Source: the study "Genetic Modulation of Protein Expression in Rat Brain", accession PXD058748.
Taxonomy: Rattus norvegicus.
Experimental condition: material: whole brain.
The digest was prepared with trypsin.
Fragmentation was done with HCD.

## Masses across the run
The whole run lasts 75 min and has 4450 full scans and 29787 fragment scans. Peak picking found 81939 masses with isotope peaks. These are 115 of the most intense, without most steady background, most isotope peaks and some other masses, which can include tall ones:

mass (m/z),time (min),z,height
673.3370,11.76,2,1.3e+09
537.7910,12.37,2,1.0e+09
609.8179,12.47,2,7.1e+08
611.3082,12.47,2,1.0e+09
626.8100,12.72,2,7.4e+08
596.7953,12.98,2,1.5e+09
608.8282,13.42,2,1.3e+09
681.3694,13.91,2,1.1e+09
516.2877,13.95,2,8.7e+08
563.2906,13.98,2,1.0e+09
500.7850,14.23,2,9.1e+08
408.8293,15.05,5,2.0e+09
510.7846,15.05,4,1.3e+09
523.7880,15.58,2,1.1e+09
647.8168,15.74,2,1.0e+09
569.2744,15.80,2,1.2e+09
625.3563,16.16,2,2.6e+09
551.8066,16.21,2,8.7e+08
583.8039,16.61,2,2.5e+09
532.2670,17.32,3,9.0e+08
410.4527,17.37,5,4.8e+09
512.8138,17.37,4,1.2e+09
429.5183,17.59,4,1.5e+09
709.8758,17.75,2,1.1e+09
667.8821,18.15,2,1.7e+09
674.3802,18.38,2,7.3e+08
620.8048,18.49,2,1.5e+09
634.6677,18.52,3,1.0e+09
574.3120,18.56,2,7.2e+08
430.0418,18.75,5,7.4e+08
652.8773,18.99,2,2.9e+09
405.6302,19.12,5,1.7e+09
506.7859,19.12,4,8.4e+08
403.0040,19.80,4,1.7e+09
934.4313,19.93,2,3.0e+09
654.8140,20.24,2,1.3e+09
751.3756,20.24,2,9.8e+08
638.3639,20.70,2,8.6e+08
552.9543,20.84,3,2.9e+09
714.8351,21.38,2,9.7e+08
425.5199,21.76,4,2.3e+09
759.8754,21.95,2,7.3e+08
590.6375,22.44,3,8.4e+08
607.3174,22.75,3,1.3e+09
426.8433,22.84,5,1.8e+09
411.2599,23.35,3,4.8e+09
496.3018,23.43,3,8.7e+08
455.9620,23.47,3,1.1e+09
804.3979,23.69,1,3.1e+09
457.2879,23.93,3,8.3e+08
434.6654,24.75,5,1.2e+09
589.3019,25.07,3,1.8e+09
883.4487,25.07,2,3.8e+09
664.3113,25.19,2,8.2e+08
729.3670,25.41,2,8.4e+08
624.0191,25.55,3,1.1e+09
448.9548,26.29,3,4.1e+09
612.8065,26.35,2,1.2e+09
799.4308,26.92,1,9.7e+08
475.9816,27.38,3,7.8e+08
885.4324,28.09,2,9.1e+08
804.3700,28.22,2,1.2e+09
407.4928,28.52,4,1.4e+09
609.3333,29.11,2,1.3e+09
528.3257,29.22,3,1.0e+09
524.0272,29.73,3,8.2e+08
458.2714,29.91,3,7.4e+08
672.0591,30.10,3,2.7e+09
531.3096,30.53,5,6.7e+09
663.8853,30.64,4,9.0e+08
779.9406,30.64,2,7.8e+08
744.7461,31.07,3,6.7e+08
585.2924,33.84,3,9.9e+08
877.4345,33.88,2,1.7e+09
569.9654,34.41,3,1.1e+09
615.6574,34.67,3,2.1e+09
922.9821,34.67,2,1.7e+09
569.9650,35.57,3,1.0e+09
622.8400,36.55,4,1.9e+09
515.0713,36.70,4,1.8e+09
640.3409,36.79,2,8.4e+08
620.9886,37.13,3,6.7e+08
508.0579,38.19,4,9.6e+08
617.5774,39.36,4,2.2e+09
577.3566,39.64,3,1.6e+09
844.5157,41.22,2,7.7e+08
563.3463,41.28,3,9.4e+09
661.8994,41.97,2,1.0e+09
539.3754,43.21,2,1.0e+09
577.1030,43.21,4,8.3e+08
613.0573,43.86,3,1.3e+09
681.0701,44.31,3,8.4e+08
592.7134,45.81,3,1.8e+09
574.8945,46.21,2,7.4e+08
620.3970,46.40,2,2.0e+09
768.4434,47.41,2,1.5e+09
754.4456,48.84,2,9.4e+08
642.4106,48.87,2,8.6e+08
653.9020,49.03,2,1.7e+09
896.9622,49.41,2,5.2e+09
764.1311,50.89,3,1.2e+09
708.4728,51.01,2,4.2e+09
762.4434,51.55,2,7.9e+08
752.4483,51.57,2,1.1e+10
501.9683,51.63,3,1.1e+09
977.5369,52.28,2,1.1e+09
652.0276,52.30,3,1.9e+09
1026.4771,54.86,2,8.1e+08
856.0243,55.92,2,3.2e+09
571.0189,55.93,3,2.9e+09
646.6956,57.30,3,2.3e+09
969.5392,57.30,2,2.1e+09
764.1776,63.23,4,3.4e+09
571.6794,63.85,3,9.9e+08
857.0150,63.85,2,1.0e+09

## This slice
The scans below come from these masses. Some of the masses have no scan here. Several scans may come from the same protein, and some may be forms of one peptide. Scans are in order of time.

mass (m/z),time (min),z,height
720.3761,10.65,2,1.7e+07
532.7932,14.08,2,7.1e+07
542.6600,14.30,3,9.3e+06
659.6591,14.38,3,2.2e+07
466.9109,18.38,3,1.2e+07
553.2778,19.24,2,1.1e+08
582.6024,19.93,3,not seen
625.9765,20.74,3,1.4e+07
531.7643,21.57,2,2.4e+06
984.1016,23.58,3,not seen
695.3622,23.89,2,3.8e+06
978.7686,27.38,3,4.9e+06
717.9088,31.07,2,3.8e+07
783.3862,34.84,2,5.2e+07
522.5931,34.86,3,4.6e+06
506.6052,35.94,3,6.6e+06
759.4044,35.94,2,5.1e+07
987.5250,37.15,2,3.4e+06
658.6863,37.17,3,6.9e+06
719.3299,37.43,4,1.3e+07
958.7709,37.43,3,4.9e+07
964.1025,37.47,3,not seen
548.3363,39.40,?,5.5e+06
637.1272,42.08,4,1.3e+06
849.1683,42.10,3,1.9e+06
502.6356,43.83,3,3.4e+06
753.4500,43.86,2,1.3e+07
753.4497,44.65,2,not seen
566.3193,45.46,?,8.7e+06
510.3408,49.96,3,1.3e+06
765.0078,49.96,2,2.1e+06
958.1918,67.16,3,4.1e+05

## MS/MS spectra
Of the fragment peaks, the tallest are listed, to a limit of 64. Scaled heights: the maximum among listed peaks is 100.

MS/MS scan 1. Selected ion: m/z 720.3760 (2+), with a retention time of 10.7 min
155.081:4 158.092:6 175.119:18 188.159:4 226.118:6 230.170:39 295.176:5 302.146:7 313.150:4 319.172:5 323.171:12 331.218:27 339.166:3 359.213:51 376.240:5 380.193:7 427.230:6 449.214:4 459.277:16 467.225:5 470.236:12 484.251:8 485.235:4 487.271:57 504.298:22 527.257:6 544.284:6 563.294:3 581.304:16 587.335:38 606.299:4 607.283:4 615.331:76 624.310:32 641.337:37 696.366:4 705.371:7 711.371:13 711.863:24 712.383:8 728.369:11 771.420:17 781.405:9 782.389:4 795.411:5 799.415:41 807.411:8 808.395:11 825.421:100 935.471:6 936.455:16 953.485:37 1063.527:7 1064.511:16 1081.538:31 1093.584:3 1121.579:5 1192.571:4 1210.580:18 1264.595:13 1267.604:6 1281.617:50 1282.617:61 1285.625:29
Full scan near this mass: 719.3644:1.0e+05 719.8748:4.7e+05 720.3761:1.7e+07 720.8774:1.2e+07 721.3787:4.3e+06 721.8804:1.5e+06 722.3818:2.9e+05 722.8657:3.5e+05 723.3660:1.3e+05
Peak annotations:
m/z 825.421: y(9)
m/z 615.331: b(3)
m/z 487.271: b(2)
m/z 359.213: b(1)
m/z 799.415: b(5)
m/z 230.170: tag ion
m/z 587.335: a(3)
m/z 641.337: y(7)
m/z 953.485: b(7)
m/z 624.310: y(7)-NH3
m/z 1081.538: y(11)
m/z 331.218: a(1)
m/z 711.863: parent-NH3^2
m/z 175.119: y(1)
m/z 771.420: a(5)
m/z 1064.511: y(11)-NH3
m/z 459.277: a(2)
m/z 936.455: b(7)-NH3
m/z 711.371: parent-H2O^2
m/z 323.171: PGPA internal
m/z 728.369: y(8)
m/z 808.395: y(9)-NH3
m/z 781.405: b(5)-H2O
m/z 807.411: y(9)-H2O
m/z 712.383: b(4)
m/z 380.193: PGPAG internal
m/z 1063.527: y(11)-H2O
m/z 302.146: y(3)-NH3
m/z 158.092: y(1)-NH3
m/z 935.471: b(7)-H2O
m/z 527.257: y(6)-NH3
m/z 544.284: y(6)
m/z 226.118: QP internal
m/z 1121.579: b(9)
m/z 319.172: y(3)
m/z 467.225: PGPAGS internal
m/z 782.389: b(5)-NH3
m/z 155.081: PG internal
m/z 313.150: QPS internal
m/z 1093.584: a(9)
m/z 339.166: PSPG internal
First choice: [+229.1629]-EQQPSPGPAGSR
Chance of being right: 99%

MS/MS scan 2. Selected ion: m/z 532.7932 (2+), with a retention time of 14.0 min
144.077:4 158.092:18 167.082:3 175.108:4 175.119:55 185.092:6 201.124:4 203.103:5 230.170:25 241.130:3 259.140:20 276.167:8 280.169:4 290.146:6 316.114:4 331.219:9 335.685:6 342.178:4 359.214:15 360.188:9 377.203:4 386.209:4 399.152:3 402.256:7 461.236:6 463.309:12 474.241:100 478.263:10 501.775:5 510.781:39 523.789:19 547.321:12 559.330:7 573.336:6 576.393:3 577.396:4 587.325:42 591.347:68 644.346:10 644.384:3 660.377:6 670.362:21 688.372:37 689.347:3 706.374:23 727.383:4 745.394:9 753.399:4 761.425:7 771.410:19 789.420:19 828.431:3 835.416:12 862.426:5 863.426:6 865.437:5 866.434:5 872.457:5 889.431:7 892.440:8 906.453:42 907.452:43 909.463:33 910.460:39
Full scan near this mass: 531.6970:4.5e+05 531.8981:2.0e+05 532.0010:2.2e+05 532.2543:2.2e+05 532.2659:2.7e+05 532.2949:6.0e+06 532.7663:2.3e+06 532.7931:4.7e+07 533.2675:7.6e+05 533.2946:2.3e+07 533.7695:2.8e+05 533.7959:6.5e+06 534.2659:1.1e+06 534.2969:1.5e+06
Peak annotations:
m/z 474.241: b(2)
m/z 591.347: y(5)
m/z 175.119: y(1)
m/z 587.325: b(3)
m/z 688.372: b(4)
m/z 230.170: tag ion
m/z 706.374: y(6)
m/z 670.362: b(4)-H2O
m/z 259.140: y(2)-NH3
m/z 789.420: b(5)
m/z 771.410: b(5)-H2O
m/z 523.789: parent-H2O^2
m/z 158.092: y(1)-NH3
m/z 359.214: b(1)
m/z 478.263: y(4)
m/z 331.219: a(1)
m/z 360.188: y(3)-NH3
m/z 276.167: y(2)
m/z 559.330: a(3)
m/z 761.425: a(5)
m/z 660.377: a(4)
m/z 573.336: y(5)-H2O
m/z 185.092: TT-H2O internal
m/z 461.236: y(4)-NH3
m/z 203.103: TT internal
m/z 872.457: b(6)-H2O
m/z 175.108: TT-CO internal
m/z 689.347: y(6)-NH3
First choice: [+229.1629]-EDITTTR
Chance of being right: 99%

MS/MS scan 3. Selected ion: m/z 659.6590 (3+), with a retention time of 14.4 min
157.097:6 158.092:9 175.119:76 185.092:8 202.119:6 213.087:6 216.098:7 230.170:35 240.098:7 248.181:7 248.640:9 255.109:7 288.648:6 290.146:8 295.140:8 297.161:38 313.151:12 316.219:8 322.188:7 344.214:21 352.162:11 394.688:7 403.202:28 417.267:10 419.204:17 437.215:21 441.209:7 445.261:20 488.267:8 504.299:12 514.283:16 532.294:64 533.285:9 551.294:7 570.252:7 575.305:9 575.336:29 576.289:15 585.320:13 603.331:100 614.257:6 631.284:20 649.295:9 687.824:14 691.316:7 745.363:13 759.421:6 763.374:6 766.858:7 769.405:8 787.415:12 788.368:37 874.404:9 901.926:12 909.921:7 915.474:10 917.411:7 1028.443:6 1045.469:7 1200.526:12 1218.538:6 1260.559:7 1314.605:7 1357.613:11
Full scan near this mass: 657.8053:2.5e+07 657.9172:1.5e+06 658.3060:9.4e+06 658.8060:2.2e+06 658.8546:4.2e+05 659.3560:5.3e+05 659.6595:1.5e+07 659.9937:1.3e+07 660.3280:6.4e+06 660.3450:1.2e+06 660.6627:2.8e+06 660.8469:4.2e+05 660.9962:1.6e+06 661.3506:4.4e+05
Peak annotations:
m/z 603.331: b(4)
m/z 175.119: y(1)
m/z 532.294: b(3)
m/z 297.161: y(4)^2
m/z 788.368: y(6)-NH3
m/z 230.170: tag ion
m/z 575.336: a(4)
m/z 403.202: y(6)^2
m/z 437.215: y(3)
m/z 344.214: b(1)
m/z 631.284: PDRFD internal
m/z 445.261: b(2)
m/z 419.204: y(3)-H2O
m/z 514.283: b(3)-H2O
m/z 576.289: y(4)-NH3
m/z 687.824: y(11)^2
m/z 585.320: b(4)-H2O
m/z 787.415: b(6)
m/z 504.299: a(3)
m/z 313.151: PSQ internal
m/z 901.926: b(14)^2
m/z 1357.613: y(11)-NH3
m/z 915.474: b(7)
m/z 417.267: a(2)
m/z 575.305: y(4)-H2O
m/z 158.092: y(1)-NH3
m/z 185.092: PS internal
m/z 316.219: a(1)
m/z 769.405: b(6)-H2O
m/z 295.140: PSQ-H2O internal
m/z 290.146: y(2)
m/z 394.688: y(6)-NH3^2
m/z 691.316: y(5)-NH3
m/z 570.252: PSQQE internal
m/z 216.098: SQ internal
m/z 917.411: y(7)-NH3
m/z 441.209: PSQQ internal
m/z 1045.469: y(8)-NH3
m/z 766.858: y(13)^2
m/z 1260.559: y(10)-NH3
m/z 157.097: PS-CO internal
m/z 759.421: a(6)
m/z 288.648: y(4)-NH3^2
m/z 213.087: PD internal
First choice: [+229.1629]-NTSAPSQQEPDRFDR
Chance of being right: 99%

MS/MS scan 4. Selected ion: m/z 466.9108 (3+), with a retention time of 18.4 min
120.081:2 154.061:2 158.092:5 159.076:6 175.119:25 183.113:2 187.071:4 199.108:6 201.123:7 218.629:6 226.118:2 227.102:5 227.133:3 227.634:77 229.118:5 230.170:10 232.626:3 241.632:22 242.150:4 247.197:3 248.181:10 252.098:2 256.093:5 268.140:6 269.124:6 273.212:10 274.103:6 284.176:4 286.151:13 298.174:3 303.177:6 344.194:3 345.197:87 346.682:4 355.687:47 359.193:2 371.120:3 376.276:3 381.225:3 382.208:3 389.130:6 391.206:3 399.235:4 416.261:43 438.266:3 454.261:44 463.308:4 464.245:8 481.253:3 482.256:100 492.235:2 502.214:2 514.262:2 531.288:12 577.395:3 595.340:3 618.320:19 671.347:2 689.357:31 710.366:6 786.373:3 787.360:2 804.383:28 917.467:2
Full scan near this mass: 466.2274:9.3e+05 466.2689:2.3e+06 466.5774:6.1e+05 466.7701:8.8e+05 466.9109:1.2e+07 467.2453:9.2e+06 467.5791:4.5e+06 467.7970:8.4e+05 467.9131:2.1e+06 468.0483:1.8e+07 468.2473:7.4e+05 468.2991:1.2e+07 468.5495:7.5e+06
Peak annotations:
m/z 482.256: b(2)
m/z 345.197: b(1)
m/z 355.687: b(4)^2
m/z 454.261: a(2)
m/z 416.261: y(3)
m/z 689.357: y(6)
m/z 804.383: y(7)
m/z 175.119: y(1)
m/z 241.632: b(2)^2
m/z 618.320: y(5)
m/z 286.151: y(2)-NH3
m/z 531.288: y(4)
m/z 230.170: tag ion
m/z 464.245: b(2)-H2O
m/z 201.123: LD-CO internal
m/z 303.177: y(2)
m/z 389.130: DASD internal
m/z 710.366: b(4)
m/z 274.103: DAS internal
m/z 159.076: AS internal
m/z 229.118: LD internal
m/z 256.093: DAS-H2O internal
m/z 158.092: y(1)-NH3
m/z 242.150: LQ internal
m/z 399.235: y(3)-NH3
m/z 187.071: DA internal
m/z 346.682: b(4)-H2O^2
m/z 595.340: b(3)
m/z 298.174: b(3)^2
m/z 786.373: y(7)-H2O
m/z 391.206: b(5)^2
m/z 232.626: b(2)-H2O^2
m/z 917.467: y(8)
m/z 671.347: y(6)-H2O
m/z 514.262: y(4)-NH3
m/z 492.235: b(7)^2
m/z 787.360: y(7)-NH3
First choice: [+229.1629]-DHLDASDLQR
Chance of being right: 99%

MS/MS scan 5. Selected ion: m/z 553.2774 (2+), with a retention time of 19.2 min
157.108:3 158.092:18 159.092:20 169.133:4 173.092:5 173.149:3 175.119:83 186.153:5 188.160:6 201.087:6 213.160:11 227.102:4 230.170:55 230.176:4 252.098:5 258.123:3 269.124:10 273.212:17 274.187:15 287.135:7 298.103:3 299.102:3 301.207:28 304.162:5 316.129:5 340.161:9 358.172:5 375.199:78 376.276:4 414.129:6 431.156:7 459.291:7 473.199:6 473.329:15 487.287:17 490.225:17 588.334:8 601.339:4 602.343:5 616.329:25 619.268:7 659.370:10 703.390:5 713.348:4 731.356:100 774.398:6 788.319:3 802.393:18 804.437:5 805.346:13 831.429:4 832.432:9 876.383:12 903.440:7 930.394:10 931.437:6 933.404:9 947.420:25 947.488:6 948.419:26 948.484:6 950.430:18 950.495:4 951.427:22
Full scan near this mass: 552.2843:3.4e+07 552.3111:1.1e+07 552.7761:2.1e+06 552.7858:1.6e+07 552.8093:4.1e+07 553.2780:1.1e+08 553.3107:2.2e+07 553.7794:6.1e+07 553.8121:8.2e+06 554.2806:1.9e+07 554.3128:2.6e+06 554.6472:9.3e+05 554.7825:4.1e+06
Peak annotations:
m/z 731.356: b(4)
m/z 175.119: y(1)
m/z 375.199: y(3)
m/z 230.170: tag ion
m/z 301.207: b(1)
m/z 616.329: b(3)
m/z 159.092: W immonium
m/z 158.092: y(1)-NH3
m/z 802.393: b(5)
m/z 273.212: a(1)
m/z 487.287: b(2)
m/z 490.225: y(4)
m/z 805.346: y(6)
m/z 588.334: a(3)
m/z 459.291: a(2)
m/z 287.135: y(2)-NH3
m/z 431.156: WED internal
m/z 903.440: a(6)
m/z 619.268: y(5)
m/z 931.437: b(6)
m/z 774.398: a(5)
m/z 473.199: y(4)-NH3
m/z 201.087: AE internal
m/z 304.162: y(2)
m/z 358.172: y(3)-NH3
m/z 316.129: WE internal
m/z 173.092: AE-CO internal
m/z 713.348: b(4)-H2O
m/z 788.319: y(6)-NH3
m/z 157.108: y(1)-H2O
First choice: [+229.1629]-AWEDAER
Chance of being right: 99%

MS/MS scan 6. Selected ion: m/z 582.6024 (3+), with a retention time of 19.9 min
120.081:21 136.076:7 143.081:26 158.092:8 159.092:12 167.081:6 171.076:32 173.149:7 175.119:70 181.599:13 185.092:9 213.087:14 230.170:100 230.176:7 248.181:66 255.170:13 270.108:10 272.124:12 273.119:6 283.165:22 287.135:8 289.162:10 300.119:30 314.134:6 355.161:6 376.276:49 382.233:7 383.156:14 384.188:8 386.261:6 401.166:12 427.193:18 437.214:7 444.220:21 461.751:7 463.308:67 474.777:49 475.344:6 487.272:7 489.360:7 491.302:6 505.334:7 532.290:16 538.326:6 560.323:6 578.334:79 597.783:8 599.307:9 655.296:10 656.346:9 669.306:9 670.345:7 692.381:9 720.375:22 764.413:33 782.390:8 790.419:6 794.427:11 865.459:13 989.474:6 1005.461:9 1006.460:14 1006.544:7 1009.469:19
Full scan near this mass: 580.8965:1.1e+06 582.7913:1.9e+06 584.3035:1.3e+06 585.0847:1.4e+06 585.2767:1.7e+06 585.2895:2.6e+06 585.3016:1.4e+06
Peak annotations:
m/z 230.170: tag ion
m/z 175.119: y(1)
m/z 120.081: F immonium
m/z 655.296: b(10)^2
m/z 158.092: y(1)-NH3
m/z 597.783: b(9)^2
m/z 437.214: y(3)
m/z 273.119: y(2)-NH3
First choice: [+229.1629]-RFSSGGEEDDFDR
Chance of being right: 90%

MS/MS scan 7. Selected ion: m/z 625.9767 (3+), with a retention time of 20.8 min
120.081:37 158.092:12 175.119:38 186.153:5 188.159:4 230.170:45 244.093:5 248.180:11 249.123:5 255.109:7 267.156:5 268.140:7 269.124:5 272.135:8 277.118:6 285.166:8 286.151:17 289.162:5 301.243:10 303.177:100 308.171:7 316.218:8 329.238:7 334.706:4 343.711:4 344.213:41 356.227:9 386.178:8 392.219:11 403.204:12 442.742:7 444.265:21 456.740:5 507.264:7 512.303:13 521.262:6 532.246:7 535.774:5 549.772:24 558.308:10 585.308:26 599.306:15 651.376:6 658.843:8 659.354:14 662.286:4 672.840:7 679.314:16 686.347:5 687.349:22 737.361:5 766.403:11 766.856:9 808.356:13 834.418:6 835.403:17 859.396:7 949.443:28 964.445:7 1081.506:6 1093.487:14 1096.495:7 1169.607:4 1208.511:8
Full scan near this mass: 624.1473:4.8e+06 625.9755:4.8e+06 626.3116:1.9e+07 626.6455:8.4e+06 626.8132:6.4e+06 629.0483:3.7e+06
Peak annotations:
m/z 230.170: tag ion
m/z 344.213: b(1)
m/z 175.119: y(1)
m/z 120.081: F immonium
m/z 549.772: b(8)^2
m/z 835.403: y(7)
m/z 679.314: y(5)
m/z 599.306: b(9)^2
m/z 1093.487: y(9)
m/z 512.303: b(3)
m/z 158.092: y(1)-NH3
m/z 403.204: y(3)
m/z 766.403: b(5)-NH3
m/z 392.219: b(5)^2
m/z 766.856: y(13)^2
m/z 272.135: y(2)-NH3
m/z 316.218: a(1)
m/z 1208.511: y(10)
m/z 386.178: y(3)-NH3
m/z 532.246: y(4)
m/z 672.840: b(10)^2
m/z 964.445: y(8)
m/z 521.262: b(7)^2
m/z 651.376: b(4)-NH3
m/z 1081.506: b(8)-NH3
m/z 277.118: FE internal
m/z 456.740: b(6)^2
m/z 289.162: y(2)
m/z 249.123: FE-CO internal
m/z 737.361: b(11)^2
m/z 244.093: EN internal
m/z 334.706: b(4)^2
m/z 662.286: y(5)-NH3
First choice: [+229.1629]-NPARDEEGVFENNR
Chance of being right: 99%
Likely interfering peptide: [+229.1629]-VDNEFDQR/2 at m/z 626.31, with y(2) 303.177, b(2) 444.265, b(3) 558.308, b(4) 687.349, y(6) 808.356, b(5) 834.418, b(6) 949.443

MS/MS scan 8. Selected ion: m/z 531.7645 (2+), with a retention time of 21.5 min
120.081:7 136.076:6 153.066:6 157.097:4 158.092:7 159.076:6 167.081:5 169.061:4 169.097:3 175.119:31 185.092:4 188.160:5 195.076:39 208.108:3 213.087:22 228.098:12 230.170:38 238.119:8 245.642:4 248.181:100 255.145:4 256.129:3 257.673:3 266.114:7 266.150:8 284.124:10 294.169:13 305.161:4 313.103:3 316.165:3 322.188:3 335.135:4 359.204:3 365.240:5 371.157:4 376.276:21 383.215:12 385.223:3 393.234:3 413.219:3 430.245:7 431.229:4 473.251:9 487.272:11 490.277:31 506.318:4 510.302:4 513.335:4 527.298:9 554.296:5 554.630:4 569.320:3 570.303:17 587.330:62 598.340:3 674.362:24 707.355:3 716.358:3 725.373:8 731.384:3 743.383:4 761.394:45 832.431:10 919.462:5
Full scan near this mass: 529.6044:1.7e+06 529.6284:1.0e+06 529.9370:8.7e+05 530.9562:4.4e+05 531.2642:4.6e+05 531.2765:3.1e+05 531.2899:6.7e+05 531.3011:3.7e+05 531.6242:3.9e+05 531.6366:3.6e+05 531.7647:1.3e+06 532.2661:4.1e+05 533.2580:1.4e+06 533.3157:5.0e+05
Peak annotations:
m/z 587.330: y(5)
m/z 761.394: y(7)
m/z 175.119: y(1)
m/z 490.277: y(4)
m/z 674.362: y(6)
m/z 213.087: b(2)-H2O
m/z 570.303: y(5)-NH3
m/z 294.169: y(5)^2
m/z 284.124: b(3)-H2O
m/z 832.431: y(8)
m/z 473.251: y(4)-NH3
m/z 266.150: PPA internal
m/z 120.081: F immonium
m/z 158.092: y(1)-NH3
m/z 159.076: SA internal
m/z 167.081: SP-H2O internal
m/z 919.462: y(9)
m/z 305.161: y(2)-NH3
m/z 157.097: SP-CO internal
m/z 185.092: SP internal
m/z 743.383: y(7)-H2O
m/z 371.157: b(4)-H2O
m/z 322.188: y(2)
m/z 169.097: PA internal
m/z 316.165: PAF internal
m/z 413.219: PPAF internal
First choice: [+42.0106]-TSASSPPAFR
Chance of being right: 99%

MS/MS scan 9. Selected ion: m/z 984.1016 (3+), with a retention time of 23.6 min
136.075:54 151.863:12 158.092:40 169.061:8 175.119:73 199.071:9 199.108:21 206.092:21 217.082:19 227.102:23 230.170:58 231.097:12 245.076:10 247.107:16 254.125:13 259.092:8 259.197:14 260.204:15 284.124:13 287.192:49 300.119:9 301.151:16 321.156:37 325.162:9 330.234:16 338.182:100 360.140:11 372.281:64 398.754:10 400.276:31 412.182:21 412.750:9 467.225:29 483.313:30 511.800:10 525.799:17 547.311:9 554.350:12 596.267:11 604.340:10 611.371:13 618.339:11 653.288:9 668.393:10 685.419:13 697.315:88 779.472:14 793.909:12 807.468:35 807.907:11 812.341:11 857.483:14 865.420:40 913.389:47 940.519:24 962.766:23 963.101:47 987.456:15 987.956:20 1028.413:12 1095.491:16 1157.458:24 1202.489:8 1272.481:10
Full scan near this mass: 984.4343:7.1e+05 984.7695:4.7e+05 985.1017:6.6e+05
Peak annotations:
m/z 338.182: y(2)
m/z 697.315: y(5)
m/z 175.119: y(1)
m/z 372.281: a(2)
m/z 230.170: tag ion
m/z 136.075: Y immonium
m/z 287.192: b(1)
m/z 913.389: y(7)
m/z 963.101: parent-CH4SO^3+i
m/z 158.092: y(1)-NH3
m/z 321.156: y(2)-NH3
m/z 400.276: b(2)
m/z 483.313: b(3)-CH4SO
m/z 467.225: y(3)
m/z 1157.458: y(9)
m/z 227.102: PE internal
m/z 962.766: parent-CH4SO^3
m/z 412.182: PEGQ internal
m/z 199.108: PE-CO internal
m/z 217.082: SE internal
m/z 259.197: a(1)
m/z 284.124: PEG internal
m/z 611.371: b(5)-CH4SO
m/z 554.350: b(4)-CH4SO
m/z 1028.413: y(8)
m/z 231.097: TE internal
m/z 596.267: y(4)
m/z 812.341: y(6)
m/z 360.140: TEE internal
m/z 1272.481: y(10)
m/z 668.393: b(6)-CH4SO
m/z 245.076: ED internal
m/z 199.071: SE-H2O internal
m/z 547.311: b(3)
m/z 259.092: EE internal
m/z 1202.489: y(21)^2
First choice: [+229.1629]-GLM[+15.9949]AGGRPEGQYSEDEDTDTEEYR
Chance of being right: 99%

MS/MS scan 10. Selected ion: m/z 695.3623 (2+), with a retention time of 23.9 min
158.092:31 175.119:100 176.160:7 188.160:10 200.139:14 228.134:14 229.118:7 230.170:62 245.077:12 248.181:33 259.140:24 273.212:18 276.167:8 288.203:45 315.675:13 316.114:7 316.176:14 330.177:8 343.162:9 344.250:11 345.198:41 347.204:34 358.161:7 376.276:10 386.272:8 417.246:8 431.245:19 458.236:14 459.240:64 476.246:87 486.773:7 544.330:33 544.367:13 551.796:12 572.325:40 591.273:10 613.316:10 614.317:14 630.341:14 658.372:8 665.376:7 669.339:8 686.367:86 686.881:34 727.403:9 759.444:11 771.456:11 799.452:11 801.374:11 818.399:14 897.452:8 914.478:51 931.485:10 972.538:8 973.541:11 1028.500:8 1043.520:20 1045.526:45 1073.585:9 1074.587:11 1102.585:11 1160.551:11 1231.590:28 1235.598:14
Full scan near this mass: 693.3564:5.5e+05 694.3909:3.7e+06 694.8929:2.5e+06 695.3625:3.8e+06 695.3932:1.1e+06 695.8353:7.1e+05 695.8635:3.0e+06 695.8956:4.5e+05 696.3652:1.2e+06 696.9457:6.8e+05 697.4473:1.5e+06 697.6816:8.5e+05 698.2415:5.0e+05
Peak annotations:
m/z 175.119: y(1)
m/z 476.246: y(4)
m/z 686.367: b(4)
m/z 459.240: b(2)
m/z 230.170: tag ion
m/z 914.478: b(6)
m/z 1045.526: y(9)
m/z 345.198: b(1)
m/z 572.325: b(3)
m/z 347.204: y(3)
m/z 544.330: a(3)
m/z 158.092: y(1)-NH3
m/z 259.140: y(2)-NH3
m/z 1043.520: b(7)
m/z 431.245: a(2)
m/z 228.134: NI internal
m/z 200.139: NI-CO internal
m/z 458.236: y(4)-H2O
m/z 818.399: y(7)
m/z 245.077: DE internal
m/z 799.452: b(5)
m/z 771.456: a(5)
m/z 801.374: y(7)-NH3
m/z 931.485: y(8)
m/z 591.273: y(5)
m/z 343.162: NID internal
m/z 330.177: y(3)-NH3
m/z 658.372: a(4)
m/z 276.167: y(2)
m/z 897.452: b(6)-NH3
m/z 669.339: b(4)-NH3
m/z 1028.500: y(9)-NH3
m/z 316.114: DEA internal
m/z 358.161: IDE internal
m/z 229.118: ID internal
First choice: [+229.1629]-DNINIDEATR
Chance of being right: 99%

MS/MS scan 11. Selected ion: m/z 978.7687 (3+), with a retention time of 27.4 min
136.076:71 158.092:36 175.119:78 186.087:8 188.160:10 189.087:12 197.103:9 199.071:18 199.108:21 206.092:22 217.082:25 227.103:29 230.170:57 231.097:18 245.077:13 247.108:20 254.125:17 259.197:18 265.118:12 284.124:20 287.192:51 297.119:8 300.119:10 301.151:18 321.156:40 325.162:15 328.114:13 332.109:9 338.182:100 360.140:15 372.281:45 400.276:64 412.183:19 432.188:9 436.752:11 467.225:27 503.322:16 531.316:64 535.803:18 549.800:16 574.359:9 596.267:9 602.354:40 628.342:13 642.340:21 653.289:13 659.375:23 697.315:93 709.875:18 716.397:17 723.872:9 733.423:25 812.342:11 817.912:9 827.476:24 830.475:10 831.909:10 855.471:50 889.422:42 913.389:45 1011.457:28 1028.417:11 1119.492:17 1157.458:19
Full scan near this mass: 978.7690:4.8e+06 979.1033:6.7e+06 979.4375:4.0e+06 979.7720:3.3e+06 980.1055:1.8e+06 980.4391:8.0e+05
Relative to scan 9, this peptide measures about 16.00 Da lighter. The peaks in common include scan 9's y(2), y(3), y(4), y(5), y(6), y(7), y(8) and y(9). Shifted by that mass: that scan's b(3) to 531.316.
Peak annotations:
m/z 338.182: y(2)
m/z 697.315: y(5)
m/z 175.119: y(1)
m/z 136.076: Y immonium
m/z 400.276: b(2)
m/z 531.316: b(3)
m/z 230.170: tag ion
m/z 287.192: b(1)
m/z 855.471: b(7)-NH3
m/z 372.281: a(2)
m/z 913.389: y(7)
m/z 889.422: b(15)^2
m/z 602.354: b(4)
m/z 321.156: y(2)-NH3
m/z 158.092: y(1)-NH3
m/z 227.103: PE internal
m/z 1011.457: b(17)^2
m/z 467.225: y(3)
m/z 217.082: SE internal
m/z 659.375: b(5)
m/z 642.340: b(11)^2
m/z 199.108: PE-CO internal
m/z 284.124: PEG internal
m/z 1157.458: y(9)
m/z 412.183: PEGQ internal
m/z 231.097: TE internal
m/z 259.197: a(1)
m/z 199.071: SE-H2O internal
m/z 1119.492: b(19)^2
m/z 716.397: b(6)
m/z 549.800: b(9)^2
m/z 503.322: a(3)
m/z 360.140: TEE internal
m/z 245.077: ED internal
m/z 189.087: SE-CO internal
m/z 436.752: b(7)^2
m/z 1028.417: y(8)
m/z 812.342: y(6)
m/z 831.909: b(14)^2
m/z 596.267: y(4)
m/z 332.109: SED internal
m/z 574.359: a(4)
m/z 723.872: b(12)^2
m/z 186.087: GQ internal
First choice: [+229.1629]-GLMAGGRPEGQYSEDEDTDTEEYR
Chance of being right: 99%

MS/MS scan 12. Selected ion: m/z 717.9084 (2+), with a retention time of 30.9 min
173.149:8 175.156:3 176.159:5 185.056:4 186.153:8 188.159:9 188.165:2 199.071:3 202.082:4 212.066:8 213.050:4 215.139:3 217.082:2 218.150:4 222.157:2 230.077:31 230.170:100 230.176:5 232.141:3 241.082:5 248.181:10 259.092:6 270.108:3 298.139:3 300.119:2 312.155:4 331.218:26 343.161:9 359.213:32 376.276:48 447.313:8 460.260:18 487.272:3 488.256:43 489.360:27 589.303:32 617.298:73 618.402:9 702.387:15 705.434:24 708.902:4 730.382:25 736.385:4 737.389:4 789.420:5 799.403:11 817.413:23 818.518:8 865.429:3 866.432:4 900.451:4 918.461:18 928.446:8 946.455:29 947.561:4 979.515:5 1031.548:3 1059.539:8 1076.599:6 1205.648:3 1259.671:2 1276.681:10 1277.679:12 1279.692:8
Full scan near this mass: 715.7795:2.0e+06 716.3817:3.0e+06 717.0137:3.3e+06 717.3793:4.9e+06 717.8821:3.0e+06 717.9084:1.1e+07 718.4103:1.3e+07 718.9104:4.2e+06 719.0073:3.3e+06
Peak annotations:
m/z 230.170: tag ion
m/z 617.298: b(3)
m/z 376.276: y(1)
m/z 488.256: b(2)
m/z 589.303: a(3)
m/z 359.213: b(1)
m/z 946.455: b(6)
m/z 489.360: y(2)
m/z 331.218: a(1)
m/z 730.382: b(4)
m/z 705.434: y(4)
m/z 817.413: b(5)
m/z 918.461: a(6)
m/z 460.260: a(2)
m/z 702.387: a(4)
m/z 799.403: b(5)-H2O
m/z 618.402: y(3)
m/z 928.446: b(6)-H2O
m/z 1059.539: b(7)
m/z 818.518: y(5)
m/z 1076.599: y(7)
m/z 259.092: EE internal
m/z 789.420: a(5)
m/z 241.082: EE-H2O internal
m/z 947.561: y(6)
m/z 708.902: parent-H2O^2
m/z 199.071: SE-H2O internal
m/z 1031.548: a(7)
m/z 217.082: SE internal
First choice: [+229.1629]-EEEISELK[+229.1629]
Chance of being right: 99%

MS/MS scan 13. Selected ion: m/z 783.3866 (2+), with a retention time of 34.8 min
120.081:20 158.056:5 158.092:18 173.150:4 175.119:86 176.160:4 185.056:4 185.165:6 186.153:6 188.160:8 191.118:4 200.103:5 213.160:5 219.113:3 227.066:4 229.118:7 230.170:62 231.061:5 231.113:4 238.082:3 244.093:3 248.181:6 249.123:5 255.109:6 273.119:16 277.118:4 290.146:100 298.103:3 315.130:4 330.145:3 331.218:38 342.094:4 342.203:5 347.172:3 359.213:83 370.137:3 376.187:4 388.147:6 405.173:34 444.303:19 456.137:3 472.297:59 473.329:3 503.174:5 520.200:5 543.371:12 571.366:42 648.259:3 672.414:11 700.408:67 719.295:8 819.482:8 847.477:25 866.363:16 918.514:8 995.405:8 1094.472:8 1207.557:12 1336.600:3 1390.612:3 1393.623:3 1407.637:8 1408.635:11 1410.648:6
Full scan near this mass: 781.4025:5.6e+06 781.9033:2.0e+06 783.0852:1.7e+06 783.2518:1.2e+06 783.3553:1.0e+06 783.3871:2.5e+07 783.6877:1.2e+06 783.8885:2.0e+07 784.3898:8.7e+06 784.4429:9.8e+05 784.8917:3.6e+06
Peak annotations:
m/z 290.146: y(2)
m/z 175.119: y(1)
m/z 359.213: b(1)
m/z 700.408: b(4)
m/z 230.170: tag ion
m/z 472.297: b(2)
m/z 571.366: b(3)
m/z 331.218: a(1)
m/z 405.173: y(3)
m/z 847.477: b(5)
m/z 120.081: F immonium
m/z 444.303: a(2)
m/z 158.092: y(1)-NH3
m/z 866.363: y(7)
m/z 273.119: y(2)-NH3
m/z 543.371: a(3)
m/z 1207.557: y(10)
m/z 672.414: a(4)
m/z 1094.472: y(9)
m/z 918.514: b(6)
m/z 819.482: a(5)
m/z 719.295: y(6)
m/z 995.405: y(8)
m/z 229.118: VE internal
m/z 185.165: LV-CO internal
m/z 388.147: y(3)-NH3
m/z 249.123: EF-CO internal
m/z 200.103: AQ internal
m/z 231.061: DD internal
m/z 342.203: LVE internal
m/z 503.174: y(4)-NH3
m/z 213.160: LV internal
m/z 520.200: y(4)
m/z 315.130: AQD internal
m/z 376.187: VEF internal
m/z 277.118: EF internal
m/z 191.118: FA-CO internal
m/z 244.093: QD internal
m/z 648.259: y(5)
m/z 347.172: FAQ internal
m/z 219.113: FA internal
First choice: [+229.1629]-ELVEFAQDDDR
Chance of being right: 99%

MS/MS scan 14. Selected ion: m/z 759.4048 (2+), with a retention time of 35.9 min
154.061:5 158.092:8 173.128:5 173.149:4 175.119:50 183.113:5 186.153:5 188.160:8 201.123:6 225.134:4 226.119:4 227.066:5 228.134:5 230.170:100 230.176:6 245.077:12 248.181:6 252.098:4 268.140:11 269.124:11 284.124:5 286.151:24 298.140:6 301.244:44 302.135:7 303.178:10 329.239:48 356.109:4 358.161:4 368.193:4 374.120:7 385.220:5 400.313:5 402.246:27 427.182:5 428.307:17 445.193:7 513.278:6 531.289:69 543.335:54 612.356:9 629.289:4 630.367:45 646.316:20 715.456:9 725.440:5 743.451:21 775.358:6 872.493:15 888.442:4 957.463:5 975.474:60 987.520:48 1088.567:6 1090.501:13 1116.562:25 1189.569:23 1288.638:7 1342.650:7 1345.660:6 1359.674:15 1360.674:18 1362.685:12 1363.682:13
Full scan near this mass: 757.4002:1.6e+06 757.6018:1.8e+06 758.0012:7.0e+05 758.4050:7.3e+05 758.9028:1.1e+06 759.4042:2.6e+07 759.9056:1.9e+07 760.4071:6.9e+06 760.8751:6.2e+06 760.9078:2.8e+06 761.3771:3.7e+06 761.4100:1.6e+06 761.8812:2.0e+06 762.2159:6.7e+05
Peak annotations:
m/z 230.170: tag ion
m/z 531.289: y(4)
m/z 975.474: y(8)
m/z 543.335: b(3)
m/z 175.119: y(1)
m/z 987.520: b(7)
m/z 329.239: b(1)
m/z 630.367: b(4)
m/z 301.244: a(1)
m/z 402.246: y(3)
m/z 1116.562: b(8)
m/z 286.151: y(2)-NH3
m/z 1189.569: y(10)
m/z 743.451: b(5)
m/z 646.316: y(5)
m/z 428.307: b(2)
m/z 872.493: b(6)
m/z 1090.501: y(9)
m/z 245.077: ED internal
m/z 303.178: y(2)
m/z 612.356: b(4)-H2O
m/z 715.456: a(5)
m/z 158.092: y(1)-NH3
m/z 445.193: DSIE internal
m/z 374.120: EDE internal
m/z 302.135: VDS internal
m/z 775.358: y(6)
m/z 201.123: SI internal
m/z 1088.567: a(8)
m/z 513.278: y(4)-H2O
m/z 227.066: ED-H2O internal
m/z 385.220: y(3)-NH3
m/z 284.124: VDS-H2O internal
m/z 725.440: b(5)-H2O
m/z 400.313: a(2)
m/z 957.463: y(8)-H2O
m/z 183.113: SI-H2O internal
m/z 173.128: SI-CO internal
m/z 228.134: VQ internal
m/z 356.109: EDE-H2O internal
m/z 888.442: y(7)
m/z 629.289: y(5)-NH3
m/z 358.161: IED internal
First choice: [+229.1629]-VVDSIEDEVQR
Chance of being right: 99%

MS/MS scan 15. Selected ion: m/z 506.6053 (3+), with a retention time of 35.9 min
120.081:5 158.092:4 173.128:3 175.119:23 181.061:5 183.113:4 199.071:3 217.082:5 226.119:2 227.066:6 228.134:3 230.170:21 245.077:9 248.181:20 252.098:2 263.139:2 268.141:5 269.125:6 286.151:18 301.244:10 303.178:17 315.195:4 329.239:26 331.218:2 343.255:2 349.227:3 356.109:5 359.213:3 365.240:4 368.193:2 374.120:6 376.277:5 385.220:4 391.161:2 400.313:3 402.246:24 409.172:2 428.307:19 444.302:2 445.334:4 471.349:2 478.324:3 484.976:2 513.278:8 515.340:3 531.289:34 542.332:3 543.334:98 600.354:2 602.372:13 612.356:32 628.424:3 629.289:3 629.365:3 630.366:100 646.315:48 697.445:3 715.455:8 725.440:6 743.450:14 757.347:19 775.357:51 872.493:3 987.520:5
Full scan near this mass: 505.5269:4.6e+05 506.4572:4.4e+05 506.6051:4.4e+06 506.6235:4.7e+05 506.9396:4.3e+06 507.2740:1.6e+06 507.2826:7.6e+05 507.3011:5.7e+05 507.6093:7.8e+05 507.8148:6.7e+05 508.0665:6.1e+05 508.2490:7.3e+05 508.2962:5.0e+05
The same neutral mass as scan 14, at another charge and at about the same time. Recurring here: scan 14's b(6), b(7), y(1), y(2), y(3), y(4), y(5) and y(6).
Peak annotations:
m/z 630.366: b(4)
m/z 543.334: b(3)
m/z 775.357: y(6)
m/z 646.315: y(5)
m/z 531.289: y(4)
m/z 612.356: b(4)-H2O
m/z 329.239: b(1)
m/z 402.246: y(3)
m/z 175.119: y(1)
m/z 230.170: tag ion
m/z 428.307: b(2)
m/z 757.347: y(6)-H2O
m/z 286.151: y(2)-NH3
m/z 303.178: y(2)
m/z 743.450: b(5)
m/z 602.372: a(4)
m/z 301.244: a(1)
m/z 245.077: ED internal
m/z 715.455: a(5)
m/z 513.278: y(4)-H2O
m/z 227.066: ED-H2O internal
m/z 725.440: b(5)-H2O
m/z 374.120: EDE internal
m/z 356.109: EDE-H2O internal
m/z 217.082: ED-CO internal
m/z 987.520: b(7)
m/z 385.220: y(3)-NH3
m/z 158.092: y(1)-NH3
m/z 515.340: a(3)
m/z 629.289: y(5)-NH3
m/z 400.313: a(2)
m/z 228.134: VQ internal
m/z 872.493: b(6)
First choice: [+229.1629]-VVDSIEDEVQR
Chance of being right: 99%

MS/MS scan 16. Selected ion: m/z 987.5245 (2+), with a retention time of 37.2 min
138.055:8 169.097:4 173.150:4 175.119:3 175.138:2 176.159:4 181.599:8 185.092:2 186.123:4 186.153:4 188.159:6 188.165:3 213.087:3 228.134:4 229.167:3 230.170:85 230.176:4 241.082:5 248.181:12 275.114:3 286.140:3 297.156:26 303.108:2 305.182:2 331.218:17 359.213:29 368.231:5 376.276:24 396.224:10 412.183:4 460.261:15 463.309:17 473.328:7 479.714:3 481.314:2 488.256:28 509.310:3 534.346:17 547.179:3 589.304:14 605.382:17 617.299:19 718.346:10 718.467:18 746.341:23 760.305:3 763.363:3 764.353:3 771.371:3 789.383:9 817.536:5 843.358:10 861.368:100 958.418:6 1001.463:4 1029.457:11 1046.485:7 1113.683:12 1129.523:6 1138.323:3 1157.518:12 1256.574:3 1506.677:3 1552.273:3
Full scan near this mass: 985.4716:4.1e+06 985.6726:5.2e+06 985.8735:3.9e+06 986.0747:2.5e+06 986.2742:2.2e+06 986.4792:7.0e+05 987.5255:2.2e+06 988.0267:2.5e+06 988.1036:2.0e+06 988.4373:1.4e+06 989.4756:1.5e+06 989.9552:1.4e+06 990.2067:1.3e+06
Peak annotations:
m/z 861.368: b(5)
m/z 230.170: tag ion
m/z 359.213: b(1)
m/z 488.256: b(2)
m/z 297.156: PAQ internal
m/z 376.276: y(1)
m/z 746.341: b(4)
m/z 617.299: b(3)
m/z 718.467: y(5)
m/z 534.346: y(3)
m/z 331.218: a(1)
m/z 463.309: y(2)
m/z 605.382: y(4)
m/z 460.261: a(2)
m/z 589.304: a(3)
m/z 1157.518: b(8)
m/z 1113.683: y(9)
m/z 1029.457: b(7)
m/z 718.346: a(4)
m/z 396.224: PAQV internal
m/z 843.358: b(5)-H2O
m/z 1129.523: a(8)
m/z 958.418: b(6)
m/z 817.536: y(6)
m/z 1001.463: a(7)
m/z 169.097: PA internal
m/z 228.134: QV internal
m/z 412.183: DPAQ internal
m/z 509.310: PAQVL internal
m/z 213.087: DP internal
m/z 1256.574: b(9)
m/z 185.092: DP-CO internal
First choice: [+229.1629]-EEEEDPAQVLAASK[+229.1629]
Chance of being right: 99%

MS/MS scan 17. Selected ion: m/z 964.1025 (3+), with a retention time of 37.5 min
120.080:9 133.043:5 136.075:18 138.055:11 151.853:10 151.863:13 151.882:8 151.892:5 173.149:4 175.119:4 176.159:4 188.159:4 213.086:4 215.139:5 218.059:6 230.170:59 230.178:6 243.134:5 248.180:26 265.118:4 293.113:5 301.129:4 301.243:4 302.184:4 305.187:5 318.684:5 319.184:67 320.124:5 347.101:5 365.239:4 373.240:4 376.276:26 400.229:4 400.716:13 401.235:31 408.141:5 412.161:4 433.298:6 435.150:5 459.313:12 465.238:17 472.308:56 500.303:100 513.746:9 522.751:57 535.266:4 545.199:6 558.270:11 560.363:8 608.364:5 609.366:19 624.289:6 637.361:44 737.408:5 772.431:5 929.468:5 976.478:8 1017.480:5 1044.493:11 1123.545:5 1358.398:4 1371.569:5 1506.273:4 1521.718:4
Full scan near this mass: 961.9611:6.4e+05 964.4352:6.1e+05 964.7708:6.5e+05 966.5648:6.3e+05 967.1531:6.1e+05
Peak annotations:
m/z 500.303: b(4)
m/z 319.184: b(5)^2
m/z 230.170: tag ion
m/z 522.751: b(8)^2
m/z 472.308: a(4)
m/z 637.361: b(5)
m/z 401.235: b(3)
m/z 376.276: y(1)
m/z 609.366: a(5)
m/z 136.075: Y immonium
m/z 465.238: b(7)^2
m/z 400.716: b(6)^2
m/z 459.313: y(2)-CH4SO
m/z 1044.493: b(8)
m/z 558.270: b(9)^2
m/z 120.080: F immonium
m/z 513.746: b(8)-H2O^2
m/z 560.363: y(3)-CH4SO
m/z 976.478: y(7)-CH4SO
m/z 218.059: C[+57.0215]G internal
m/z 545.199: HYED internal
m/z 133.043: C(cam) immonium
m/z 347.101: DAC[+57.0215] internal
m/z 243.134: EL internal
m/z 320.124: FGD internal
m/z 435.150: FGDD internal
m/z 1123.545: y(8)-CH4SO
m/z 408.141: YED internal
m/z 929.468: b(7)
m/z 293.113: YE internal
m/z 215.139: EL-CO internal
m/z 301.129: HY internal
m/z 265.118: YE-CO internal
m/z 373.240: a(3)
First choice: [+229.1629]-GGGVHYEDAC[+57.0215]GELEFGDDETM[+15.9949]K[+229.1629]
Chance of being right: 90%

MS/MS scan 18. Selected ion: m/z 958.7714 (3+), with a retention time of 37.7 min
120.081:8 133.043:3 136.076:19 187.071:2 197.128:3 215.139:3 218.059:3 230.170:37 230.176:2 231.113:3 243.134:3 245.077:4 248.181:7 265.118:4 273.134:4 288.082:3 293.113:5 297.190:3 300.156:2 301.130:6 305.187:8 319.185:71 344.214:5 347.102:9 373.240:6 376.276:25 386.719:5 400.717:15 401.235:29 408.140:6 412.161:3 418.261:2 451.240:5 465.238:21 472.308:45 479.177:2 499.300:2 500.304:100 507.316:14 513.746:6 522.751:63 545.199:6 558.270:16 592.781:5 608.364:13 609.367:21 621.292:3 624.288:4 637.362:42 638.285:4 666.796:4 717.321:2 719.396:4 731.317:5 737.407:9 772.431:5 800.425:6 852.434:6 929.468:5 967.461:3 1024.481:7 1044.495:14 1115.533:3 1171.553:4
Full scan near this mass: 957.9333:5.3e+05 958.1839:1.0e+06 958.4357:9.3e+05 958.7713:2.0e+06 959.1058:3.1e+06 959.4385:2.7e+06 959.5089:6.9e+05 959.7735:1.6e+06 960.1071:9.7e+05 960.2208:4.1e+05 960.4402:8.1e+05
Relative to scan 17, this peptide measures about 15.99 Da lighter. The peaks in common include scan 17's b(5)^2, b(6)^2, b(7), b(7)^2, b(8), b(8)^2, b(9)^2 and y(1).
Peak annotations:
m/z 500.304: b(4)
m/z 319.185: b(5)^2
m/z 522.751: b(8)^2
m/z 472.308: a(4)
m/z 637.362: b(5)
m/z 230.170: tag ion
m/z 401.235: b(3)
m/z 376.276: y(1)
m/z 609.367: a(5)
m/z 465.238: b(7)^2
m/z 136.076: Y immonium
m/z 558.270: b(9)^2
m/z 400.717: b(6)^2
m/z 507.316: y(2)
m/z 1044.495: b(8)
m/z 608.364: y(3)
m/z 347.102: DAC[+57.0215] internal
m/z 737.407: y(4)
m/z 120.081: F immonium
m/z 1024.481: y(7)
m/z 301.130: HY internal
m/z 513.746: b(8)-H2O^2
m/z 852.434: y(5)
m/z 408.140: YED internal
m/z 800.425: b(6)
m/z 545.199: HYED internal
m/z 373.240: a(3)
m/z 929.468: b(7)
m/z 293.113: YE internal
m/z 731.317: b(12)^2
m/z 344.214: b(2)
m/z 772.431: a(6)
m/z 273.134: HY-CO internal
m/z 666.796: b(11)^2
m/z 265.118: YE-CO internal
m/z 245.077: ED internal
m/z 1171.553: y(8)
m/z 638.285: b(10)^2
m/z 719.396: y(4)-H2O
m/z 133.043: C(cam) immonium
m/z 243.134: EL internal
m/z 215.139: EL-CO internal
m/z 1115.533: b(9)
m/z 967.461: y(6)
m/z 218.059: C[+57.0215]G internal
m/z 288.082: GDD internal
m/z 187.071: DA internal
m/z 300.156: GEL internal
m/z 479.177: YEDA internal
First choice: [+229.1629]-GGGVHYEDAC[+57.0215]GELEFGDDETMK[+229.1629]
Chance of being right: 99%

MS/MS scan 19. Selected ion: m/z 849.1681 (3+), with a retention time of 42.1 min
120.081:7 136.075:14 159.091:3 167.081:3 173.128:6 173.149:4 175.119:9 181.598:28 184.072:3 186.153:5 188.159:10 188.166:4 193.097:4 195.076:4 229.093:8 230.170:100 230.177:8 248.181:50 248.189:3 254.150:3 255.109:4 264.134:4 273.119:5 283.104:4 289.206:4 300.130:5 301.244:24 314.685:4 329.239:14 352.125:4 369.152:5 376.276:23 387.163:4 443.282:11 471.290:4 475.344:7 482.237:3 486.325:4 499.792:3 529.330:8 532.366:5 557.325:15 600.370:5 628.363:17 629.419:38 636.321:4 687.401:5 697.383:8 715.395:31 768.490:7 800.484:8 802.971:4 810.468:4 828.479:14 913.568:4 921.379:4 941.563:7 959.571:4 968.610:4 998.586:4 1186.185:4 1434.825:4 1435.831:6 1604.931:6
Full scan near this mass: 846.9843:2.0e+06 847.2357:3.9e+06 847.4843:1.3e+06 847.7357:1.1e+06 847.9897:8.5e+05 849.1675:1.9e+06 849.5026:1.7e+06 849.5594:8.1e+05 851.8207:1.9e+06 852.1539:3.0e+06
Peak annotations:
m/z 230.170: tag ion
m/z 629.419: y(4)
m/z 715.395: b(5)
m/z 301.244: a(1)
m/z 376.276: y(1)
m/z 628.363: b(4)
m/z 557.325: b(3)
m/z 329.239: b(1)
m/z 136.075: Y immonium
m/z 828.479: b(6)
m/z 443.282: b(2)
m/z 800.484: a(6)
m/z 697.383: b(5)-H2O
m/z 229.093: NN internal
m/z 529.330: a(3)
m/z 475.344: y(2)
m/z 768.490: y(5)-NH3
m/z 941.563: b(7)
m/z 1604.931: y(13)
m/z 1435.831: y(11)+i
m/z 687.401: a(5)
m/z 273.119: NAS internal
m/z 532.366: y(3)
m/z 300.130: NNA internal
m/z 600.370: a(4)
m/z 968.610: y(7)-NH3
m/z 998.586: b(8)
m/z 1434.825: y(11)
m/z 387.163: NNAS internal
m/z 255.109: NAS-H2O internal
m/z 959.571: y(16)^2
m/z 913.568: a(7)
m/z 802.971: y(13)^2
m/z 810.468: b(6)-H2O
m/z 254.150: PGV internal
First choice: [+229.1629]-VNNASLIGLGYTQSLRPGVK[+229.1629]
Chance of being right: 99%

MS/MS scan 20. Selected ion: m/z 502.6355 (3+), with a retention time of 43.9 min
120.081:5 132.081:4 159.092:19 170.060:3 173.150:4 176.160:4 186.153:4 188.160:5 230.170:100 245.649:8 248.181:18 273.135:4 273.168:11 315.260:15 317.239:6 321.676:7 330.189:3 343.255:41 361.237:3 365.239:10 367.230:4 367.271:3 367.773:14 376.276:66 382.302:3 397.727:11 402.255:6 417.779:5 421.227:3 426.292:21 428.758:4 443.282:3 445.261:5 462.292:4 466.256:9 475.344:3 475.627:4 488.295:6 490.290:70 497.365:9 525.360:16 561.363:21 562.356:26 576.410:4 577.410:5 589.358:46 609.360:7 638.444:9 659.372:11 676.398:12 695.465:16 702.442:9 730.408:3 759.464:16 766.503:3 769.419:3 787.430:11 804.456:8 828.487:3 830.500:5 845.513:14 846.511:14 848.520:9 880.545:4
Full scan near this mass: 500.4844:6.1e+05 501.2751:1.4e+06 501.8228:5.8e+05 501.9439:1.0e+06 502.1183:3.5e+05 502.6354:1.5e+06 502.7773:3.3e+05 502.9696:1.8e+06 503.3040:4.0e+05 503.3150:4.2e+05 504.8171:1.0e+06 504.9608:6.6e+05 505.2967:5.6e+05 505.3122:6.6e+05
Peak annotations:
m/z 230.170: tag ion
m/z 490.290: b(2)
m/z 376.276: y(1)
m/z 589.358: b(3)
m/z 343.255: b(1)
m/z 562.356: y(2)
m/z 426.292: b(2)-CH4SO
m/z 561.363: a(3)
m/z 159.092: W immonium
m/z 759.464: b(5)
m/z 695.465: b(5)-CH4SO
m/z 525.360: b(3)-CH4SO
m/z 315.260: a(1)
m/z 676.398: y(3)
m/z 659.372: y(3)-NH3
m/z 787.430: y(5)-NH3
m/z 273.168: y(2)-NH3^2
m/z 638.444: b(4)-CH4SO
m/z 702.442: b(4)
m/z 804.456: y(5)
m/z 830.500: b(6)
m/z 880.545: b(7)-CH4SO
m/z 462.292: a(2)
m/z 766.503: b(6)-CH4SO
m/z 730.408: y(4)-NH3
m/z 330.189: y(3)-NH3^2
First choice: [+229.1629]-IM[+15.9949]VLGANWK[+229.1629]
Chance of being right: 99%

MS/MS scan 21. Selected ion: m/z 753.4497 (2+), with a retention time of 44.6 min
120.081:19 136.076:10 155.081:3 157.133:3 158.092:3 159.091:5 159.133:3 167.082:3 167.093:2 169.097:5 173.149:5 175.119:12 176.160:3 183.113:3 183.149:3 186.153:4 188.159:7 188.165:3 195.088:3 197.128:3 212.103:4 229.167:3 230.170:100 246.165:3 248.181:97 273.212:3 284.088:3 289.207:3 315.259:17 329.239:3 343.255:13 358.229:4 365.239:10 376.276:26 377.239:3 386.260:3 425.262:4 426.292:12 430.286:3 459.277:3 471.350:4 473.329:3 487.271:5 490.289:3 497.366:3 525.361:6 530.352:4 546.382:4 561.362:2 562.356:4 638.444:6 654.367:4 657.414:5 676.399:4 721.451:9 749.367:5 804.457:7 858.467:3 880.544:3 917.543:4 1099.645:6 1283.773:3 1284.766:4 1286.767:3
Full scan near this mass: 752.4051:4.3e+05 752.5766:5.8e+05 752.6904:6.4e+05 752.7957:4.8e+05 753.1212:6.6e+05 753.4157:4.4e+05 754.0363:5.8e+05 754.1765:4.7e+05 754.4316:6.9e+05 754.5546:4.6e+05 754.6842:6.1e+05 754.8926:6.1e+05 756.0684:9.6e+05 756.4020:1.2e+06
The same neutral mass as scan 20, at another charge. Recurring here: that scan's b(1), b(2), y(1), y(2), y(3) and y(5).
Peak annotations:
m/z 230.170: tag ion
m/z 376.276: y(1)
m/z 315.259: a(1)
m/z 343.255: b(1)
m/z 426.292: b(2)-CH4SO
m/z 721.451: parent-CH4SO^2
m/z 804.457: y(5)
m/z 525.361: b(3)-CH4SO
m/z 1099.645: y(8)-CH4SO
m/z 638.444: b(4)-CH4SO
m/z 159.091: W immonium
m/z 562.356: y(2)
m/z 917.543: y(6)
m/z 676.399: y(3)
m/z 490.289: b(2)
m/z 880.544: b(7)-CH4SO
m/z 459.277: y(6)^2
m/z 561.362: a(3)
First choice: [+229.1629]-IM[+15.9949]VLGANWK[+229.1629]
Chance of being right: 99%

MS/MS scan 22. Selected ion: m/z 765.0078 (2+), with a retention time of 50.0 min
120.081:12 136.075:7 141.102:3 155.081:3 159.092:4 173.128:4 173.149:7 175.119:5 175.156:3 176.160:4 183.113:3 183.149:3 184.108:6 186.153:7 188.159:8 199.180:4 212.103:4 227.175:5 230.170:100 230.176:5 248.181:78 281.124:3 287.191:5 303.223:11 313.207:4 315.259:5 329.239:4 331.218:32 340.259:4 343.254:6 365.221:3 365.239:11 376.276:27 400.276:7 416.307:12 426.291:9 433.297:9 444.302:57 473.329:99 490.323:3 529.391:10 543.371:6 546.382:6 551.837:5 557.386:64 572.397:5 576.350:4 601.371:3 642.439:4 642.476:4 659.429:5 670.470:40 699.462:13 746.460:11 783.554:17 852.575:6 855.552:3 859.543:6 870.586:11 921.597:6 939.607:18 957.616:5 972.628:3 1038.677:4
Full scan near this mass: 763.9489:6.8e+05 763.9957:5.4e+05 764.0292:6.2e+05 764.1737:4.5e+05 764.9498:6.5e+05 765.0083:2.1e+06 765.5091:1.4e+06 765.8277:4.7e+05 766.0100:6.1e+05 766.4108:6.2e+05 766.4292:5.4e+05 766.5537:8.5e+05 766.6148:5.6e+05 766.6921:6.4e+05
Peak annotations:
m/z 230.170: tag ion
m/z 473.329: y(2)
m/z 557.386: b(3)
m/z 444.302: b(2)
m/z 670.470: b(4)
m/z 331.218: b(1)
m/z 376.276: y(1)
m/z 939.607: b(7)-H2O
m/z 783.554: b(5)
m/z 416.307: a(2)
m/z 303.223: a(1)
m/z 870.586: b(6)
m/z 746.460: y(5)
m/z 529.391: a(3)
m/z 426.291: b(2)-H2O
m/z 852.575: b(6)-H2O
m/z 859.543: y(6)
m/z 227.175: LL internal
m/z 957.616: b(7)
m/z 572.397: y(3)
m/z 659.429: y(4)
m/z 340.259: LLL internal
m/z 199.180: LL-CO internal
m/z 1038.677: b(8)-H2O
m/z 642.476: a(4)
m/z 972.628: y(7)
m/z 365.221: y(5)-NH3^2
First choice: [+229.1629]-TLLLLSSVPK[+229.1629]
Chance of being right: 99%

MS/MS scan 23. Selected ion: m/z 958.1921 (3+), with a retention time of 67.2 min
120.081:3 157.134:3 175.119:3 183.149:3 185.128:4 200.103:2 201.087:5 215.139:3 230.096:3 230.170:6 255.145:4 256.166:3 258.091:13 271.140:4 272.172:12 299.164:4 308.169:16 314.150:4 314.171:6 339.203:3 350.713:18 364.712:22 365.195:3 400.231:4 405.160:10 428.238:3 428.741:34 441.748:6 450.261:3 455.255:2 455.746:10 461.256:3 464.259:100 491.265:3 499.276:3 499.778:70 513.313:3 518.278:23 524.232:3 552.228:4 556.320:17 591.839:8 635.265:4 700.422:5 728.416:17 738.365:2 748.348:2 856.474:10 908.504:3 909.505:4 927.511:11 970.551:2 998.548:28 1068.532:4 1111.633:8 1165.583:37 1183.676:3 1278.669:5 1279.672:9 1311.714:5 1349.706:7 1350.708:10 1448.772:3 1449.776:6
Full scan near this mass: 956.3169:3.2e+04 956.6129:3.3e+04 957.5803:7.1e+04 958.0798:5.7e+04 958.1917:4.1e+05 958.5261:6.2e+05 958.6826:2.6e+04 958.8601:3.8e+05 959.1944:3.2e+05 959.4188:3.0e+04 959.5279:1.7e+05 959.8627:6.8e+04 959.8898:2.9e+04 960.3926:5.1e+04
Peak annotations:
m/z 1165.583: y(9)
m/z 998.548: b(9)
m/z 518.278: b(4)
m/z 728.416: b(6)
m/z 272.172: y(2)
m/z 927.511: b(8)
m/z 1350.708: y(11)+i
m/z 856.474: b(7)
m/z 405.160: PC[+57.0215]F internal
m/z 1111.633: b(10)
m/z 1349.706: y(11)
m/z 314.171: LAE internal
m/z 230.170: tag ion
m/z 1278.669: y(10)
m/z 700.422: a(6)
m/z 1311.714: b(12)
m/z 271.140: QAA internal
m/z 552.228: PC[+57.0215]FF internal
m/z 255.145: y(2)-NH3
m/z 400.231: y(3)
m/z 1068.532: y(8)
m/z 909.505: b(8)-H2O
m/z 461.256: b(3)
m/z 256.166: AAL internal
m/z 1448.772: y(12)
m/z 175.119: y(1)
m/z 339.203: PIQ internal
m/z 120.081: F immonium
m/z 908.504: y(7)
m/z 513.313: y(4)
m/z 970.551: a(9)
First choice: [+229.1629]-SGSGPIQAALAELVALPC[+57.0215]FFTLQPR
Chance of being right: 99%

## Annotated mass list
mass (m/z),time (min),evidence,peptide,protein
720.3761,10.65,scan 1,[+229.1629]-EQQPSPGPAGSR,Plch2
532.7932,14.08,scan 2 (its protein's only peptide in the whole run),[+229.1629]-EDITTTR,Ptprs (rests on one peptide)
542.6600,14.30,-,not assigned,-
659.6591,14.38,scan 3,[+229.1629]-NTSAPSQQEPDRFDR,Trpv2
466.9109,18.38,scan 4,[+229.1629]-DHLDASDLQR,Plch2
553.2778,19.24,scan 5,[+229.1629]-AWEDAER,Ncan
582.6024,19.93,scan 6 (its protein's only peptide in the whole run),[+229.1629]-RFSSGGEEDDFDR,Ablim3 (rests on one peptide)
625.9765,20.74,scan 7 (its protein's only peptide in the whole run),[+229.1629]-NPARDEEGVFENNR,Frrs1l (rests on one peptide)
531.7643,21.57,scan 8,[+42.0106]-TSASSPPAFR,Trpv2
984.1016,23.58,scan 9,[+229.1629]-GLM[+15.9949]AGGRPEGQYSEDEDTDTEEYR,Ric8a
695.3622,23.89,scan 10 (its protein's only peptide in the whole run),[+229.1629]-DNINIDEATR,Rab32 (rests on one peptide)
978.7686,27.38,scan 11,[+229.1629]-GLMAGGRPEGQYSEDEDTDTEEYR,Ric8a
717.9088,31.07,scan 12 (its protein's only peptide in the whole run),[+229.1629]-EEEISELK[+229.1629],Ppfia2 (rests on one peptide)
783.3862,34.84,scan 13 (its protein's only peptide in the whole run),[+229.1629]-ELVEFAQDDDR,Clint1 (rests on one peptide)
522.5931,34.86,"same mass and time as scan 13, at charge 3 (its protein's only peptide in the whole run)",[+229.1629]-ELVEFAQDDDR,Clint1 (rests on one peptide)
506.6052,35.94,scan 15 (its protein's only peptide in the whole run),[+229.1629]-VVDSIEDEVQR,Farsa (rests on one peptide)
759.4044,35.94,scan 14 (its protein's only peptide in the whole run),[+229.1629]-VVDSIEDEVQR,Farsa (rests on one peptide)
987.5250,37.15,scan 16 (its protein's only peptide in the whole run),[+229.1629]-EEEEDPAQVLAASK[+229.1629],Mindy2 (rests on one peptide)
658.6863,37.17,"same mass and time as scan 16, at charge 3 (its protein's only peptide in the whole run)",[+229.1629]-EEEEDPAQVLAASK[+229.1629],Mindy2 (rests on one peptide)
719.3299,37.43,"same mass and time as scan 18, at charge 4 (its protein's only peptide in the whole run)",[+229.1629]-GGGVHYEDAC[+57.0215]GELEFGDDETMK[+229.1629],Slc8a2 (rests on one peptide)
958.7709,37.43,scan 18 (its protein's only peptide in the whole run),[+229.1629]-GGGVHYEDAC[+57.0215]GELEFGDDETMK[+229.1629],Slc8a2 (rests on one peptide)
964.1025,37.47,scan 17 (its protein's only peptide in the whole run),[+229.1629]-GGGVHYEDAC[+57.0215]GELEFGDDETM[+15.9949]K[+229.1629],Slc8a2 (rests on one peptide)
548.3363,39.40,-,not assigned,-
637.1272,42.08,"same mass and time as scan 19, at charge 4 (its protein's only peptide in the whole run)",[+229.1629]-VNNASLIGLGYTQSLRPGVK[+229.1629],Vdac3 (rests on one peptide)
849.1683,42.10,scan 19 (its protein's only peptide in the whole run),[+229.1629]-VNNASLIGLGYTQSLRPGVK[+229.1629],Vdac3 (rests on one peptide)
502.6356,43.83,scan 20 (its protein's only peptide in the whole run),[+229.1629]-IM[+15.9949]VLGANWK[+229.1629],Sec14l2 (rests on one peptide)
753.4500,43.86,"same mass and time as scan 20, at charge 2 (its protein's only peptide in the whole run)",[+229.1629]-IM[+15.9949]VLGANWK[+229.1629],Sec14l2 (rests on one peptide)
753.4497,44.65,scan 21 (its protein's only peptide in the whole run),[+229.1629]-IM[+15.9949]VLGANWK[+229.1629],Sec14l2 (rests on one peptide)
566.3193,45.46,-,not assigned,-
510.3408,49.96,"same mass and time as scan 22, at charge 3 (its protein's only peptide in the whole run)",[+229.1629]-TLLLLSSVPK[+229.1629],Nr3c1 (rests on one peptide)
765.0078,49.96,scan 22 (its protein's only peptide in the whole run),[+229.1629]-TLLLLSSVPK[+229.1629],Nr3c1 (rests on one peptide)
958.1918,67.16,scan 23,[+229.1629]-SGSGPIQAALAELVALPC[+57.0215]FFTLQPR,Ncan

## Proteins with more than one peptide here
- Scans 1 and 4: 2 peptides of Phosphoinositide phospholipase C (Plch2, A0A8I6GE85). These scans cover residues 335-344 and 1126-1137 of its 1243 residues.
- Scans 3 and 8: 2 peptides of Transient receptor potential cation channel subfamily V member 2 (Trpv2, Q9WUD2). These scans cover residues 2-11 and 63-77 of its 761 residues.
- Scans 5 and 23: 2 peptides of Neurocan core protein (Ncan, P55067). These scans cover residues 41-65 and 1049-1055 of its 1257 residues.